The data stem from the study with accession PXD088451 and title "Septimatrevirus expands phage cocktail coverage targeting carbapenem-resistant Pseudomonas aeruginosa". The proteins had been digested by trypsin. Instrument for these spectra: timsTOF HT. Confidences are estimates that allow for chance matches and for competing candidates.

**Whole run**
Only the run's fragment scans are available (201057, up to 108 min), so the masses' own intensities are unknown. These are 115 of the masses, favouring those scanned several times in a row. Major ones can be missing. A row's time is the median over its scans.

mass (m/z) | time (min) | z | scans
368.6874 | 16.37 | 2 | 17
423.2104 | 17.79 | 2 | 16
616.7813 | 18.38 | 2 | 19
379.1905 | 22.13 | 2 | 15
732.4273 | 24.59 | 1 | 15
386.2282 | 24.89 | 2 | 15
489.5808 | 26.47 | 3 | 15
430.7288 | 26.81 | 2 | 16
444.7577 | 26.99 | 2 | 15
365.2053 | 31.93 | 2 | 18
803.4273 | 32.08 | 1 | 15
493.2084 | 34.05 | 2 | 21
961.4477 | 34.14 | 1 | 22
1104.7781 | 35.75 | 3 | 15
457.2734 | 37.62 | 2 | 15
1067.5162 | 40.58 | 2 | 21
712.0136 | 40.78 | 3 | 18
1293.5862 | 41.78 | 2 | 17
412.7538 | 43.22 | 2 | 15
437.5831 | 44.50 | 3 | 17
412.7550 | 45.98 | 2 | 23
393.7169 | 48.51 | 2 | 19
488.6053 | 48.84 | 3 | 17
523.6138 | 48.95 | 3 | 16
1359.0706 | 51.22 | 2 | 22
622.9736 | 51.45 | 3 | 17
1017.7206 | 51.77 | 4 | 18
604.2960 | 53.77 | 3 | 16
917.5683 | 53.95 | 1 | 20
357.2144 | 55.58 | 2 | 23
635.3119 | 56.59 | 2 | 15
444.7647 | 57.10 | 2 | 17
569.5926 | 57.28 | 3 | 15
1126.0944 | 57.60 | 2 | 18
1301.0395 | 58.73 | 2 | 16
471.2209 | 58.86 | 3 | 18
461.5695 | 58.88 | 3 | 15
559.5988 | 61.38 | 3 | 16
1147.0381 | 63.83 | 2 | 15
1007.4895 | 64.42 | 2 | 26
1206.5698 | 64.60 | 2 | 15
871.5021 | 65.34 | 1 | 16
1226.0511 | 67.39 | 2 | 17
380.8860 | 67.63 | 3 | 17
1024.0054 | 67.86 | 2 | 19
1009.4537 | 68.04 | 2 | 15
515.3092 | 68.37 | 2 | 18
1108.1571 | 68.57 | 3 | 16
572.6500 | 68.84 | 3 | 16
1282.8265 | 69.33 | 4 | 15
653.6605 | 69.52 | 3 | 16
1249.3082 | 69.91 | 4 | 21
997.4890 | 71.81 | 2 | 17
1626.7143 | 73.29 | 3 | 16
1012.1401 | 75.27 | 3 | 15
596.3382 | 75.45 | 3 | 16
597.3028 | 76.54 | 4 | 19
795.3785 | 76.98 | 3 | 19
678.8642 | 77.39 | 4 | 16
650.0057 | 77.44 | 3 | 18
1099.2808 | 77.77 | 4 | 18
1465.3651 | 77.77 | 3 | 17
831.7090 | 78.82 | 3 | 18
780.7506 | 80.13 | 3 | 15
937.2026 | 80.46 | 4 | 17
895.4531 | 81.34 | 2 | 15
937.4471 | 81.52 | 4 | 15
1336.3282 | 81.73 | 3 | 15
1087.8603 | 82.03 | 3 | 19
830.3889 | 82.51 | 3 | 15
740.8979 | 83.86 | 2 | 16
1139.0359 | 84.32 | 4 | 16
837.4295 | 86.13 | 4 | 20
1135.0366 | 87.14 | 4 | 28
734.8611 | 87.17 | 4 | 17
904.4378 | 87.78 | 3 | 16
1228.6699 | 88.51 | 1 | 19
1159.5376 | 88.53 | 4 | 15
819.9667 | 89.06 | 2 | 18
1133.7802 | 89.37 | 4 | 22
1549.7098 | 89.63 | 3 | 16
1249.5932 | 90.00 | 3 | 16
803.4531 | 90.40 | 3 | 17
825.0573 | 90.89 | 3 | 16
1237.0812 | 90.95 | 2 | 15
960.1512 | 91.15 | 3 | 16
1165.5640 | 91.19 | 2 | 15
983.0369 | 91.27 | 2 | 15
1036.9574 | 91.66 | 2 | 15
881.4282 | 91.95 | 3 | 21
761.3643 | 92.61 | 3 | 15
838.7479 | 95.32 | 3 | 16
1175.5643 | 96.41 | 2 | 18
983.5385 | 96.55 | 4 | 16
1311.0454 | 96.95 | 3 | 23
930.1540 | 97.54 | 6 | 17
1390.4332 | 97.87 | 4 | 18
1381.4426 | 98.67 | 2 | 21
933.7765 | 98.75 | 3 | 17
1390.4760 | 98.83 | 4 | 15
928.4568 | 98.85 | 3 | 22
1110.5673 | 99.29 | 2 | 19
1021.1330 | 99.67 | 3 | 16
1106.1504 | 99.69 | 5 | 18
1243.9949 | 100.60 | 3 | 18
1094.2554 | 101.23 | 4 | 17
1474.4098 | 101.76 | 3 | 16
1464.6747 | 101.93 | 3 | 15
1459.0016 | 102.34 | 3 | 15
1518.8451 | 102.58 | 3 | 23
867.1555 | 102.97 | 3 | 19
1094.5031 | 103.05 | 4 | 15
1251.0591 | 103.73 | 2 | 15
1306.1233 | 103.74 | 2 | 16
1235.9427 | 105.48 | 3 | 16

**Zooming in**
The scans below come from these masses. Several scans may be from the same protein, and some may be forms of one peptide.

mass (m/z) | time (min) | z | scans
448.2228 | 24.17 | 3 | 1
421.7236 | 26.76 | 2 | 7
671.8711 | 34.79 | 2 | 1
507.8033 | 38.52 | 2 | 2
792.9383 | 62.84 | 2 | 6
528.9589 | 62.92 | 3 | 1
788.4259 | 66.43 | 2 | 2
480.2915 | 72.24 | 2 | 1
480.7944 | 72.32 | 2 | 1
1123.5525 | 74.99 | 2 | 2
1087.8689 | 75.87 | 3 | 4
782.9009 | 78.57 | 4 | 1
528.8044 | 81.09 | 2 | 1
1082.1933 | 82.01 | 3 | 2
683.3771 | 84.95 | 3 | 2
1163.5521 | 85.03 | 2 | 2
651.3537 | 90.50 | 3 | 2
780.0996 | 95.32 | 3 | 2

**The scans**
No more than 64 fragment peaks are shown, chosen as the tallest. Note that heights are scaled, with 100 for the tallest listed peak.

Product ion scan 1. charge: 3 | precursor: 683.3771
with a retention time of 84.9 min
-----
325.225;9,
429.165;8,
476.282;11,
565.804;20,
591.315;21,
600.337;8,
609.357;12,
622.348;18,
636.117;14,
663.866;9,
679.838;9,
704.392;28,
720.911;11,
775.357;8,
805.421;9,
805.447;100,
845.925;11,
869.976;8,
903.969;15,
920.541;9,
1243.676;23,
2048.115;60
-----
Marked peaks:
- int(KVP), 325.23
- y4, 476.28
- b10^2, 565.80
- y5, 591.32
- b6-17, 609.36
- b11^2, 622.35
- b12-18^2, 663.87
- y6, 704.39
- b13-17^2, 720.91
- y7, 805.45
- y15-17^2, 845.93
- y16^2, 903.97
- b11, 1243.68
- precursor, 2048.12
Candidate peptides:
1) IKVPSTGFWNITIDTVTR - 90%

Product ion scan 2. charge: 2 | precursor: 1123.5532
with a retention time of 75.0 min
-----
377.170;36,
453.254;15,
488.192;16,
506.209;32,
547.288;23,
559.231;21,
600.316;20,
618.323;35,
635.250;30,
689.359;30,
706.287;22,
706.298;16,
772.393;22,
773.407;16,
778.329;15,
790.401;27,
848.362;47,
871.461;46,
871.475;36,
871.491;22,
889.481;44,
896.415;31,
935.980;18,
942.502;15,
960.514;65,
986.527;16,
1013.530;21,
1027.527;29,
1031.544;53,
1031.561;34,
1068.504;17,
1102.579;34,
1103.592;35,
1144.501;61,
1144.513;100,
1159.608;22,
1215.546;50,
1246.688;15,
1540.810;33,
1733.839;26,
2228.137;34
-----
Marked peaks:
- y3, 377.17
- y4-18, 488.19
- y4, 506.21
- b6, 547.29
- b7-18, 600.32
- b7, 618.32
- y5, 635.25
- b8, 689.36
- y6, 706.29
- b9-18, 772.39
- b9, 790.40
- y8, 848.36
- b10-18, 871.46
- b10, 889.48
- b11-18, 942.50
- b11, 960.51
- b12-18, 1013.53
- b12, 1031.54
- b13, 1102.58
- b13+i, 1103.59
- y12, 1144.51
- b14, 1159.61
- y13, 1215.55
- b19, 1540.81
Candidate peptides:
1) FGVTAAAATVAAAGPAAAAAEEQTE - 99%

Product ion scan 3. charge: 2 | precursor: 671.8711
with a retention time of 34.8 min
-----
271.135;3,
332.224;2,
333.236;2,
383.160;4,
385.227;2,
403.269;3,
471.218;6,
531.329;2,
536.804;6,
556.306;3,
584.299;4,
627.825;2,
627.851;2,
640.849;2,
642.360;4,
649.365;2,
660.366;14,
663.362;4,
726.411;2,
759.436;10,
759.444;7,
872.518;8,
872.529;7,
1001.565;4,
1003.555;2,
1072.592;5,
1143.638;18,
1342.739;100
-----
Marked peaks:
- b3, 271.14
- y2, 332.22
- y3, 403.27
- b5, 471.22
- y4, 531.33
- y9^2, 536.80
- a6, 556.31
- b6, 584.30
- y5-18, 642.36
- y5, 660.37
- precursor-17^2, 663.36
- y6, 759.44
- y7, 872.52
- y8, 1001.57
- y9, 1072.59
- y10, 1143.64
Candidate peptides:
1) AQAAEIVEQAK[Carbamidomethyl]K - 70%
2) AQAAEIVEQAKK[Carbamidomethyl] - 5%
3) something else - 25%

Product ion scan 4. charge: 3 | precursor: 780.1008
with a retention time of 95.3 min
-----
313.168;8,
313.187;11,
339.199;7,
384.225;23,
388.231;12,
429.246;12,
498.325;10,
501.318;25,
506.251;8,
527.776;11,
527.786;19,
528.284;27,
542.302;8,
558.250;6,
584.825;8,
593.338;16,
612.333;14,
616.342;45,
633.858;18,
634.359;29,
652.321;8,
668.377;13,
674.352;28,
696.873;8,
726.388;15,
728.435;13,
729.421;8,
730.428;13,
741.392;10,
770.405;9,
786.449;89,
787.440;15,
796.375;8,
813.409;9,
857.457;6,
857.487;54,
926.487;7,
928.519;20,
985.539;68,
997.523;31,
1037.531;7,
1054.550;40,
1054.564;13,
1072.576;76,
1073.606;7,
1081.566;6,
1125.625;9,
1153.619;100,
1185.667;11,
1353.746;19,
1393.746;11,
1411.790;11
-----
Marked peaks:
- b3, 313.19
- b4, 384.23
- y4, 388.23
- y9^2, 429.25
- y5, 501.32
- y12-18^2, 527.79
- y12-17^2, 528.28
- y13-17^2, 584.83
- y13^2, 593.34
- b6, 612.33
- y6, 616.34
- y14-18^2, 633.86
- y14-17^2, 634.36
- b7, 726.39
- y7, 729.42
- y8, 786.45
- b8-17, 796.38
- b8, 813.41
- y9, 857.49
- b9, 926.49
- y10, 928.52
- y11, 985.54
- b10, 997.52
- b11-17, 1037.53
- b11, 1054.55
- y12-18, 1054.56
- y12, 1072.58
- a12, 1125.63
- b12, 1153.62
- y13, 1185.67
- b14, 1353.75
- b15-17, 1393.75
Candidate peptides:
1) IAQALDNSLAGVISGAAGLDIAAAR - 99%

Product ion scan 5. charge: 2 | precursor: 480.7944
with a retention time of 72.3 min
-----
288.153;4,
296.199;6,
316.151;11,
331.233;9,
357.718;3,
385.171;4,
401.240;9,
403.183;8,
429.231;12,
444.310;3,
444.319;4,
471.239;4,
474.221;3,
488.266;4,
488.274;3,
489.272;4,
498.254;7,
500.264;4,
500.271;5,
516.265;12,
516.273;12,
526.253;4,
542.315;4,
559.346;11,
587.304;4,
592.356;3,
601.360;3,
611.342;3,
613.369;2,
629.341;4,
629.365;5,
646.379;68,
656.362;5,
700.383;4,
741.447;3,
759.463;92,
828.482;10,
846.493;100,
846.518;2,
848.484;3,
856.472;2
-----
Marked peaks:
- b3-18, 296.20
- int(LSD), 316.15
- y3, 331.23
- b4, 401.24
- int(SLSD), 403.18
- y4, 444.32
- a5, 488.27
- b5-18, 498.25
- b5, 516.27
- y5-17, 542.32
- y5, 559.35
- b6-18, 611.34
- y6, 646.38
- y7-18, 741.45
- y7, 759.46
- y8-18, 828.48
- y8, 846.49
Candidate peptides:
1) LSLSDIIAK with an M+1 precursor - 99%
Protein: Uncharacterized protein (A0A6M4B9R2, Pseudomonas phage Epa15)

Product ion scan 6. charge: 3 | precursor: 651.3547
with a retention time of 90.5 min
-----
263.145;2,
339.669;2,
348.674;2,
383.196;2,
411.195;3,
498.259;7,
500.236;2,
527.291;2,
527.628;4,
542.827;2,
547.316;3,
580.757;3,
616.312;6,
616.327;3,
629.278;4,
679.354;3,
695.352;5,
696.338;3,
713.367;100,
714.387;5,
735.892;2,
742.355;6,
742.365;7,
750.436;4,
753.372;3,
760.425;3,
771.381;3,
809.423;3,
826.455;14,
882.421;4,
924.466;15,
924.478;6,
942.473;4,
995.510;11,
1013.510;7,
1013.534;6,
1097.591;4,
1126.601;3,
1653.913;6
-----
Marked peaks:
- y6-17^2, 348.67
- int(PNAQ), 411.20
- int(EIEQ), 500.24
- y5, 616.31
- y6-17, 696.34
- y6, 713.37
- b6, 742.37
- y7-17, 809.42
- y7, 826.46
- b8-18, 924.47
- b8, 942.47
- b9-18, 995.51
- b9, 1013.51
- y10, 1097.59
- b10, 1126.60
Candidate peptides:
1) LEIEQEISALLPNAQQR - 90%

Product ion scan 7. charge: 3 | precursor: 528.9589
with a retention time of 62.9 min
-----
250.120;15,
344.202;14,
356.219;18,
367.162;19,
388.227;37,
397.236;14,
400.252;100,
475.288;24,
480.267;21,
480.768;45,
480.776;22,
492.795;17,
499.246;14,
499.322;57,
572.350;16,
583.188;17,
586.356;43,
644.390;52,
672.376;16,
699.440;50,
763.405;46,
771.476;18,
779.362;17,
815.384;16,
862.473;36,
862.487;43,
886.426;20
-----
Marked peaks:
- y4, 400.25
- b5, 499.25
- y5, 499.32
- y6, 586.36
- y7, 699.44
- b9, 815.38
- b10, 886.43
Candidate peptides:
1) GLNVDSTGAAISVPVGK - 90%

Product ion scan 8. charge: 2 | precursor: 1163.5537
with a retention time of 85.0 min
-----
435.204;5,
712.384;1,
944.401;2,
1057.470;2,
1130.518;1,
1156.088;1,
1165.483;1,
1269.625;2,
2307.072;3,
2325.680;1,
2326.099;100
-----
Marked peaks:
- y4, 435.20
- b7, 712.38
- y8, 944.40
- b12, 1269.63
- precursor, 2326.10
Candidate peptides:
1) LGALELDEEDLALC[Carbamidomethyl]SYVC[Carbamidomethyl]AGK - 60%
2) something else - 40%

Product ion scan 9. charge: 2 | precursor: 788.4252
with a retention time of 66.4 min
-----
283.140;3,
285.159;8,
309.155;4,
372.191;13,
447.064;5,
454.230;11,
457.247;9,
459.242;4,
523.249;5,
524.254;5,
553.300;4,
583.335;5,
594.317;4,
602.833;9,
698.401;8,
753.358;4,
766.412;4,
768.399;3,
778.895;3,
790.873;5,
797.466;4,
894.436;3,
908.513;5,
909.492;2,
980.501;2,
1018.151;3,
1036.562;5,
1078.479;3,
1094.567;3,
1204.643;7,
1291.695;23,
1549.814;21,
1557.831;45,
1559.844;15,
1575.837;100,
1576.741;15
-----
Marked peaks:
- b3, 285.16
- b4, 372.19
- y4, 454.23
- b6-17, 523.25
- y5, 553.30
- y11-17^2, 594.32
- y11^2, 602.83
- y8, 908.51
- y9, 1036.56
- y11, 1204.64
- y12, 1291.70
- precursor, 1575.84
Candidate peptides:
1) QGVSPAQLELVSYGK - 90%

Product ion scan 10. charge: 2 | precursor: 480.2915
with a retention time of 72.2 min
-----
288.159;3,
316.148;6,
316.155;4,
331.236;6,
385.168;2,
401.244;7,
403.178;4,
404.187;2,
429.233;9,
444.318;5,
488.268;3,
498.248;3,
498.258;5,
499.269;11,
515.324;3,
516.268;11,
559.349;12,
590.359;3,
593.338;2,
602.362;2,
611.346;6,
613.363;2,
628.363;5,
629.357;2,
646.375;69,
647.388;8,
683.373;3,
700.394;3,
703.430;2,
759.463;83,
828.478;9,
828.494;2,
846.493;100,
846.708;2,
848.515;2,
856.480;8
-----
Marked peaks:
- y3, 331.24
- b4, 401.24
- int(LSDI), 429.23
- y4, 444.32
- b5-18, 498.26
- b5, 516.27
- y5, 559.35
- b6-18, 611.35
- y6-18, 628.36
- b6, 629.36
- y6, 646.38
- y7, 759.46
- y8-18, 828.48
- y8, 846.49
Candidate peptides:
1) LSLSDIIAK - 99%
Protein: Uncharacterized protein (A0A6M4B9R2, Pseudomonas phage Epa15)

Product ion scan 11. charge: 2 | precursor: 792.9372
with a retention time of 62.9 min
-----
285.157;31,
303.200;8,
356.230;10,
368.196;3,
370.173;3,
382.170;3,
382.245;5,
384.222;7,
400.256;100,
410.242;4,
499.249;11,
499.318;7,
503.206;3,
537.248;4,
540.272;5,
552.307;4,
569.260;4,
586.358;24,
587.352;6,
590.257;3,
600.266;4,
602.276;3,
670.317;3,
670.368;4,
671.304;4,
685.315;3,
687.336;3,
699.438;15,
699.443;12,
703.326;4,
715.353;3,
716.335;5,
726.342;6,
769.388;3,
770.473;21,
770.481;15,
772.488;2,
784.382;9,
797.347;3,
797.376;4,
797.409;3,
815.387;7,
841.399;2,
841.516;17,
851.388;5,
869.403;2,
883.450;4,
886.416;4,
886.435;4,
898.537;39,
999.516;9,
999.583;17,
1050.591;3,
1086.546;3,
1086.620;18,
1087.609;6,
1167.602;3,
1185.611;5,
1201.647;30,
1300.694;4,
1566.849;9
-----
The same neutral mass as scan 7, at another charge and at about the same time. The peaks in common include that scan's b5, b9, b10, y4, y5, y6 and y7.
Marked peaks:
- b3, 285.16
- y3, 303.20
- a4, 356.23
- y4-18, 382.25
- b4, 384.22
- y4, 400.26
- b5, 499.25
- y5, 499.32
- b6-17, 569.26
- y6, 586.36
- b7-17, 670.32
- b7, 687.34
- y7, 699.44
- b8-18, 726.34
- y8, 770.48
- b9-18, 797.38
- b9, 815.39
- y9, 841.52
- b10-17, 869.40
- b10, 886.44
- y10, 898.54
- b11, 999.52
- y11, 999.58
- b12, 1086.55
- y12, 1086.62
- b13-18, 1167.60
- b13, 1185.61
- y13, 1201.65
- y14, 1300.69
Candidate peptides:
1) GLNVDSTGAAISVPVGK - 99%

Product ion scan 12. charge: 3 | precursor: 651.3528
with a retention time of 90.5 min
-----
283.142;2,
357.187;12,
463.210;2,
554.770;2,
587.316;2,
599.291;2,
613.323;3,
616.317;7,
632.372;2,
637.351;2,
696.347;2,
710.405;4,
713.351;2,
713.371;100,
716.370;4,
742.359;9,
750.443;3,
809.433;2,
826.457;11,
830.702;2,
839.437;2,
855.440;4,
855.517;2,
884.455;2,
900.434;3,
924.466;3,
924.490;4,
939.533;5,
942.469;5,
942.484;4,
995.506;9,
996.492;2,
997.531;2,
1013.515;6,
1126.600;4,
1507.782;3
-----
Same precursor as scan 6 and at about the same time. Shared peaks include that scan's b6, b8, b9, b10, y5, y6 and y7.
Marked peaks:
- int(PNA), 283.14
- y6^2, 357.19
- y5-17, 599.29
- b5, 613.32
- y5, 616.32
- y6-17, 696.35
- y6, 713.37
- b6, 742.36
- y7-17, 809.43
- y7, 826.46
- b7, 855.44
- b8-18, 924.47
- y8, 939.53
- b8, 942.48
- b9-18, 995.51
- b9-17, 996.49
- b9, 1013.52
- b10, 1126.60
Candidate peptides:
1) LEIEQEISALLPNAQQR - 99%

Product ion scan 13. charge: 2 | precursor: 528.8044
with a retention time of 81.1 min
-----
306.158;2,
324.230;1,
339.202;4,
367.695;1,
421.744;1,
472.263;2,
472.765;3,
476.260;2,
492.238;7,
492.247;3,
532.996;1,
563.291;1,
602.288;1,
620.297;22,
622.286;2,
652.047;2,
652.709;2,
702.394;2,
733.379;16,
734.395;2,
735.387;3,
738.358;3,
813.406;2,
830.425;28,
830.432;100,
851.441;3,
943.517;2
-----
Marked peaks:
- y2, 306.16
- b3, 324.23
- int(PLQ), 339.20
- y7^2, 472.26
- y3, 492.24
- y4-18, 602.29
- y4, 620.30
- y5, 733.38
- y6-17, 813.41
- y6, 830.43
- y7, 943.52
Candidate peptides:
1) LLPLQWMR - 99%

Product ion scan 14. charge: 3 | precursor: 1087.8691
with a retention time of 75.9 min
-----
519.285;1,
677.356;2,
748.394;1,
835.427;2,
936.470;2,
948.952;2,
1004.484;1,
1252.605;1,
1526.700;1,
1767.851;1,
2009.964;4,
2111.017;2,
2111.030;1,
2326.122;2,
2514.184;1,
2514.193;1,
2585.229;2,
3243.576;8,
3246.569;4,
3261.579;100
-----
Marked peaks:
- y5, 519.29
- y7, 677.36
- y8, 748.39
- y9, 835.43
- y10, 936.47
- b18^2, 948.95
- y13, 1252.61
- b15, 1526.70
- b17, 1767.85
- b19, 2009.96
- b20, 2111.02
- b22, 2326.12
- b24, 2514.19
- b25, 2585.23
- precursor, 3261.58
Candidate peptides:
1) QQASSAGHISNTMNVIQEITSQTSAGTTATAR - 90%

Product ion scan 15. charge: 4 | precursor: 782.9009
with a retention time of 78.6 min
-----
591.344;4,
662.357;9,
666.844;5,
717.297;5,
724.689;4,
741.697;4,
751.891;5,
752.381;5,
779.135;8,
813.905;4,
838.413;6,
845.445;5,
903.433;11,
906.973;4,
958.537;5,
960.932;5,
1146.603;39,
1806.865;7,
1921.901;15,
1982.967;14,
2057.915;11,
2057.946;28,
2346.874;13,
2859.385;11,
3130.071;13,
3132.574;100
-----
Marked peaks:
- b11^2, 662.36
- y12^2, 666.84
- y14^2, 751.89
- b14^2, 813.91
- b7, 845.45
- y17^2, 903.43
- b8, 958.54
- y10, 1146.60
- b18, 1982.97
- y19, 2057.95
- y26, 2859.39
Candidate peptides:
1) IRPYSDLLLHDMGDGLADNRPEFLASGR - 90%

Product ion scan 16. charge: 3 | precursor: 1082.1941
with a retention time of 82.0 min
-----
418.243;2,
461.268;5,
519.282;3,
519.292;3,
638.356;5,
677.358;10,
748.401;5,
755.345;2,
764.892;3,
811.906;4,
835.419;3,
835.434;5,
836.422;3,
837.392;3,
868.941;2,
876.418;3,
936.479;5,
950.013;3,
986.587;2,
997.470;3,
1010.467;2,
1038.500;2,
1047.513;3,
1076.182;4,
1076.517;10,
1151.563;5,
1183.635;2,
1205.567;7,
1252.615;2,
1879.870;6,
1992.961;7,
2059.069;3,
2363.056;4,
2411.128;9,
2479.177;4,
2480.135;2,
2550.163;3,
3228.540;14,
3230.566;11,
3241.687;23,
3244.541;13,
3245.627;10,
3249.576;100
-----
Relative to scan 14, this peptide measures about 17.03 Da lighter. Recurring here: that scan's y5, y7, y8, y9, y10 and y13. Moved by the same mass: that scan's b19 to 1992.96.
Marked peaks:
- y4, 418.24
- y5, 519.29
- y7, 677.36
- y8, 748.40
- b15^2, 755.35
- y16^2, 811.91
- y9, 835.43
- y10, 936.48
- b20-18^2, 1038.50
- b20^2, 1047.51
- precursor-18^3, 1076.18
- precursor-17^3, 1076.52
- y12, 1151.56
- b23^2, 1205.57
- y13, 1252.62
- b18, 1879.87
- b19, 1992.96
- b24-18, 2479.18
- b24-17, 2480.14
- b25-18, 2550.16
Candidate peptides:
1) [Gln->pyro-Glu]-QQASSAGHISNTMNVIQEITSQTSAGTTATAR - 90%

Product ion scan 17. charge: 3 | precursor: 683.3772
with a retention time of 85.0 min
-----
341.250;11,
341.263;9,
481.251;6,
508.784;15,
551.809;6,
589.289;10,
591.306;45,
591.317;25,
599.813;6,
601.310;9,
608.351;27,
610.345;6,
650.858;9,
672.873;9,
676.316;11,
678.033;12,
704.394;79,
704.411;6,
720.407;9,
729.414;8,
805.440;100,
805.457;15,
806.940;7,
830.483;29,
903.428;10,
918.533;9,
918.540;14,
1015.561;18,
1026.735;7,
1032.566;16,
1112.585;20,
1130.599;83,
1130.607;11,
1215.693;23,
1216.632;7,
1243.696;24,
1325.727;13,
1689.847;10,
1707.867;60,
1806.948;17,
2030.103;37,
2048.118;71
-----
Same precursor as scan 1 and at about the same time. Recurring here: that scan's b11, y5, y6 and y7.
Marked peaks:
- b3, 341.25
- b9^2, 508.78
- y5, 591.31
- y10-17^2, 601.31
- b12^2, 672.87
- y6, 704.39
- b13-18^2, 720.41
- b13^2, 729.41
- y7, 805.44
- b8, 830.48
- y8, 918.53
- y9-17, 1015.56
- y9, 1032.57
- b10-18, 1112.59
- b10, 1130.60
- a11, 1215.69
- b11, 1243.70
- y15-18, 1689.85
- y15, 1707.87
- y16, 1806.95
- precursor, 2048.12
Candidate peptides:
1) IKVPSTGFWNITIDTVTR - 90%

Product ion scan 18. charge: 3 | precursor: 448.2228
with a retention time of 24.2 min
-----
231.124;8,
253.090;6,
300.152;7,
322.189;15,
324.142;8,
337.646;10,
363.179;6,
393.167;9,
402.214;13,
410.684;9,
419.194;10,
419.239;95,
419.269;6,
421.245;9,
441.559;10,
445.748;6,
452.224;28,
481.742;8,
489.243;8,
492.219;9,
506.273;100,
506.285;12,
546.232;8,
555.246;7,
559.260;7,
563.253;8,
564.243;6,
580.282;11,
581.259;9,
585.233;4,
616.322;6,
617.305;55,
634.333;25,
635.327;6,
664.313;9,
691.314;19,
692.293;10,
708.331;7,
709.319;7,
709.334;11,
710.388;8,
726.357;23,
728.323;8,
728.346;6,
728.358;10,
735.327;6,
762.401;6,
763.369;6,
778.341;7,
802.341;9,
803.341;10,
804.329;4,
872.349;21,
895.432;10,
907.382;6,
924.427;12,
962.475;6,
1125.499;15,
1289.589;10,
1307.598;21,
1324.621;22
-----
Marked peaks:
- y2, 322.19
- y3-17, 402.21
- b7-17^2, 410.68
- b7^2, 419.19
- y3, 419.24
- b4, 452.22
- y4-17, 489.24
- y4, 506.27
- b5-18, 563.25
- b5-17, 564.24
- b5, 581.26
- y5-18, 616.32
- y5-17, 617.31
- y5, 634.33
- b6-18, 691.31
- b6-17, 692.29
- b6, 709.33
- y6, 762.40
- b8-17, 907.38
- b8, 924.43
- y9-18, 1125.50
Candidate peptides:
1) AKHDEQQSPFR - 99%

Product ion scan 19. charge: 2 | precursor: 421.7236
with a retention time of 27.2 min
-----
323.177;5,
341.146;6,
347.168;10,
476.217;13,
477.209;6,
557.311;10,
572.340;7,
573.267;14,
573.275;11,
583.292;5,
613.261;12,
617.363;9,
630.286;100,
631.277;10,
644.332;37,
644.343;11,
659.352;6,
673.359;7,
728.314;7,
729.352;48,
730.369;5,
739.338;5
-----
Marked peaks:
- int(GPEG), 341.15
- y3, 347.17
- y4, 476.22
- y5, 573.27
- y6-17, 613.26
- y6, 630.29
- y7, 729.35
Candidate peptides:
1) IVGPEGDR - 99%
Protein: Uncharacterized protein (A0A6M4B9R2, Pseudomonas phage Epa15)

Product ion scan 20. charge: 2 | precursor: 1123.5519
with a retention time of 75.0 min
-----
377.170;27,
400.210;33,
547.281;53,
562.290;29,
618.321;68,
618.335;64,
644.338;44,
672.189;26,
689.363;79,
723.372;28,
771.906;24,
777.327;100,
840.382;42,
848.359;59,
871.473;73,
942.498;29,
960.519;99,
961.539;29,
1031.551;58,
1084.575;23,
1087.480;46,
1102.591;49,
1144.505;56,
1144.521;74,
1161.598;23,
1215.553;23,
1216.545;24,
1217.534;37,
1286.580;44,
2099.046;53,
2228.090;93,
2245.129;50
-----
The same precursor as scan 2 and at about the same time. Recurring here: that scan's b8, b11, b12, b13, y3, y8, y12 and y13.
Marked peaks:
- y3, 377.17
- b6, 547.28
- b7, 618.32
- b8, 689.36
- y7, 777.33
- y8, 848.36
- b10-18, 871.47
- b11-18, 942.50
- b11, 960.52
- b12, 1031.55
- b13-18, 1084.58
- y11, 1087.48
- b13, 1102.59
- y12, 1144.51
- y13, 1215.55
- y14, 1286.58
- b24, 2099.05
Candidate peptides:
1) FGVTAAAATVAAAGPAAAAAEEQTE - 90%

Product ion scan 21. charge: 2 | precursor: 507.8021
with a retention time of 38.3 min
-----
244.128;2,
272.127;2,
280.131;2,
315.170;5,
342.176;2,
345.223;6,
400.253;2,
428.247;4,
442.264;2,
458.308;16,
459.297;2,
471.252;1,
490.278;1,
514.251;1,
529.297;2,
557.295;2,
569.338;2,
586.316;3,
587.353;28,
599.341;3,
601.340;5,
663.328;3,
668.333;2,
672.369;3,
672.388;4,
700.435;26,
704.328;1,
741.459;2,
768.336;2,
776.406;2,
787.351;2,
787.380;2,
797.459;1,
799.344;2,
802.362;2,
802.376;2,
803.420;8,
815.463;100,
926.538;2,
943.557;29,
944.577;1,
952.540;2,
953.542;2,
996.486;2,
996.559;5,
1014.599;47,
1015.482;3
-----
Marked peaks:
- int(KD), 244.13
- b3, 315.17
- y3, 345.22
- a4, 400.25
- b4, 428.25
- y4, 458.31
- a5, 529.30
- b5, 557.30
- y5-18, 569.34
- y5, 587.35
- y6, 700.44
- y7-18, 797.46
- y7, 815.46
- y8-17, 926.54
- y8, 943.56
- precursor, 1014.60
Candidate peptides:
1) AKDLEIVAR - 99%

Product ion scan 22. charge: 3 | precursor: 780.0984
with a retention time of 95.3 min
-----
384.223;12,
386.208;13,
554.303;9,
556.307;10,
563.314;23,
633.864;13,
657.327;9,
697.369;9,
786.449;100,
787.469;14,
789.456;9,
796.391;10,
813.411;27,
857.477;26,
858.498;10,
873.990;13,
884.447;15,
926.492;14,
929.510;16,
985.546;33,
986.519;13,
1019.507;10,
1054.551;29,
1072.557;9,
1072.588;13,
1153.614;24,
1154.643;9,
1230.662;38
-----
Same precursor as scan 4 and at about the same time. Shared peaks include scan 4's b8, b9, b11, b12, y8, y9, y11 and y12.
Marked peaks:
- b4, 384.22
- y14-18^2, 633.86
- y8, 786.45
- b8-17, 796.39
- b8, 813.41
- y9, 857.48
- b9, 926.49
- y11, 985.55
- b11, 1054.55
- y12, 1072.59
- b12, 1153.61
Candidate peptides:
1) IAQALDNSLAGVISGAAGLDIAAAR - 90%

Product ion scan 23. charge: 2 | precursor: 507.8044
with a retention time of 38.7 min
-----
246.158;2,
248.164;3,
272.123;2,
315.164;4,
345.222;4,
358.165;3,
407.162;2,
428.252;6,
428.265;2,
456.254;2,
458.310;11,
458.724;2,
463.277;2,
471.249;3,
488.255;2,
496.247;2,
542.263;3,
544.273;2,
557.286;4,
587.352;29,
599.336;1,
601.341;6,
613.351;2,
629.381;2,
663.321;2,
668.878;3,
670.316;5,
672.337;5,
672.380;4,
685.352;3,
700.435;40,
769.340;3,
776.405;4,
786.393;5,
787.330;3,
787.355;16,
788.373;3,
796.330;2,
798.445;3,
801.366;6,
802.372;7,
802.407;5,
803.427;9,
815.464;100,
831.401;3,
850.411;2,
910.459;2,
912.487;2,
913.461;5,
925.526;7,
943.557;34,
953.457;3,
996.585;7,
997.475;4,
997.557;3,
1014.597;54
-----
The same precursor as scan 21 and at about the same time. Recurring here: that scan's b4, b5, y3, y4, y5, y6, y7 and y8.
Marked peaks:
- y2, 246.16
- b3, 315.16
- y3, 345.22
- b4, 428.25
- y4, 458.31
- y8-18^2, 463.28
- int(DLEI), 471.25
- b5, 557.29
- y5, 587.35
- y6, 700.44
- y7-17, 798.45
- y7, 815.46
- y8, 943.56
- precursor, 1014.60
Candidate peptides:
1) AKDLEIVAR - 99%

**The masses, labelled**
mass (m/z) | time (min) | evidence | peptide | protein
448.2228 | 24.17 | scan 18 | AKHDEQQSPFR | -
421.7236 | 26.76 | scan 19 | IVGPEGDR | Uncharacterized protein (A0A6M4B9R2)
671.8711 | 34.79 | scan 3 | AQAAEIVEQAK[Carbamidomethyl]K (uncertain) | -
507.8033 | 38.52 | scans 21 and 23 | AKDLEIVAR | -
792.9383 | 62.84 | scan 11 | GLNVDSTGAAISVPVGK | -
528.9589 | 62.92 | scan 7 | GLNVDSTGAAISVPVGK | -
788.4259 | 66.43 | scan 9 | QGVSPAQLELVSYGK | -
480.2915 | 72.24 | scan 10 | LSLSDIIAK | Uncharacterized protein (A0A6M4B9R2)
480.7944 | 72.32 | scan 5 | LSLSDIIAK with an M+1 precursor | Uncharacterized protein (A0A6M4B9R2)
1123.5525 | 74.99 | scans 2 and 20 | FGVTAAAATVAAAGPAAAAAEEQTE | -
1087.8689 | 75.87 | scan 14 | QQASSAGHISNTMNVIQEITSQTSAGTTATAR | -
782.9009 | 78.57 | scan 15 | IRPYSDLLLHDMGDGLADNRPEFLASGR | -
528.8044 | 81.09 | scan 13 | LLPLQWMR | -
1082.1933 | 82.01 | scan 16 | [Gln->pyro-Glu]-QQASSAGHISNTMNVIQEITSQTSAGTTATAR | -
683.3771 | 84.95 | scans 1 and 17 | IKVPSTGFWNITIDTVTR | -
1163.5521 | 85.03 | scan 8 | LGALELDEEDLALC[Carbamidomethyl]SYVC[Carbamidomethyl]AGK (uncertain) | -
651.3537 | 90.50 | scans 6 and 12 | LEIEQEISALLPNAQQR | -
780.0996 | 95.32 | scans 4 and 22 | IAQALDNSLAGVISGAAGLDIAAAR | -

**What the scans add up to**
- Scans 5, 10 and 19: 2 peptides of Uncharacterized protein (A0A6M4B9R2, Pseudomonas phage Epa15). These scans cover residues 35-42 and 55-63 of its 72 residues.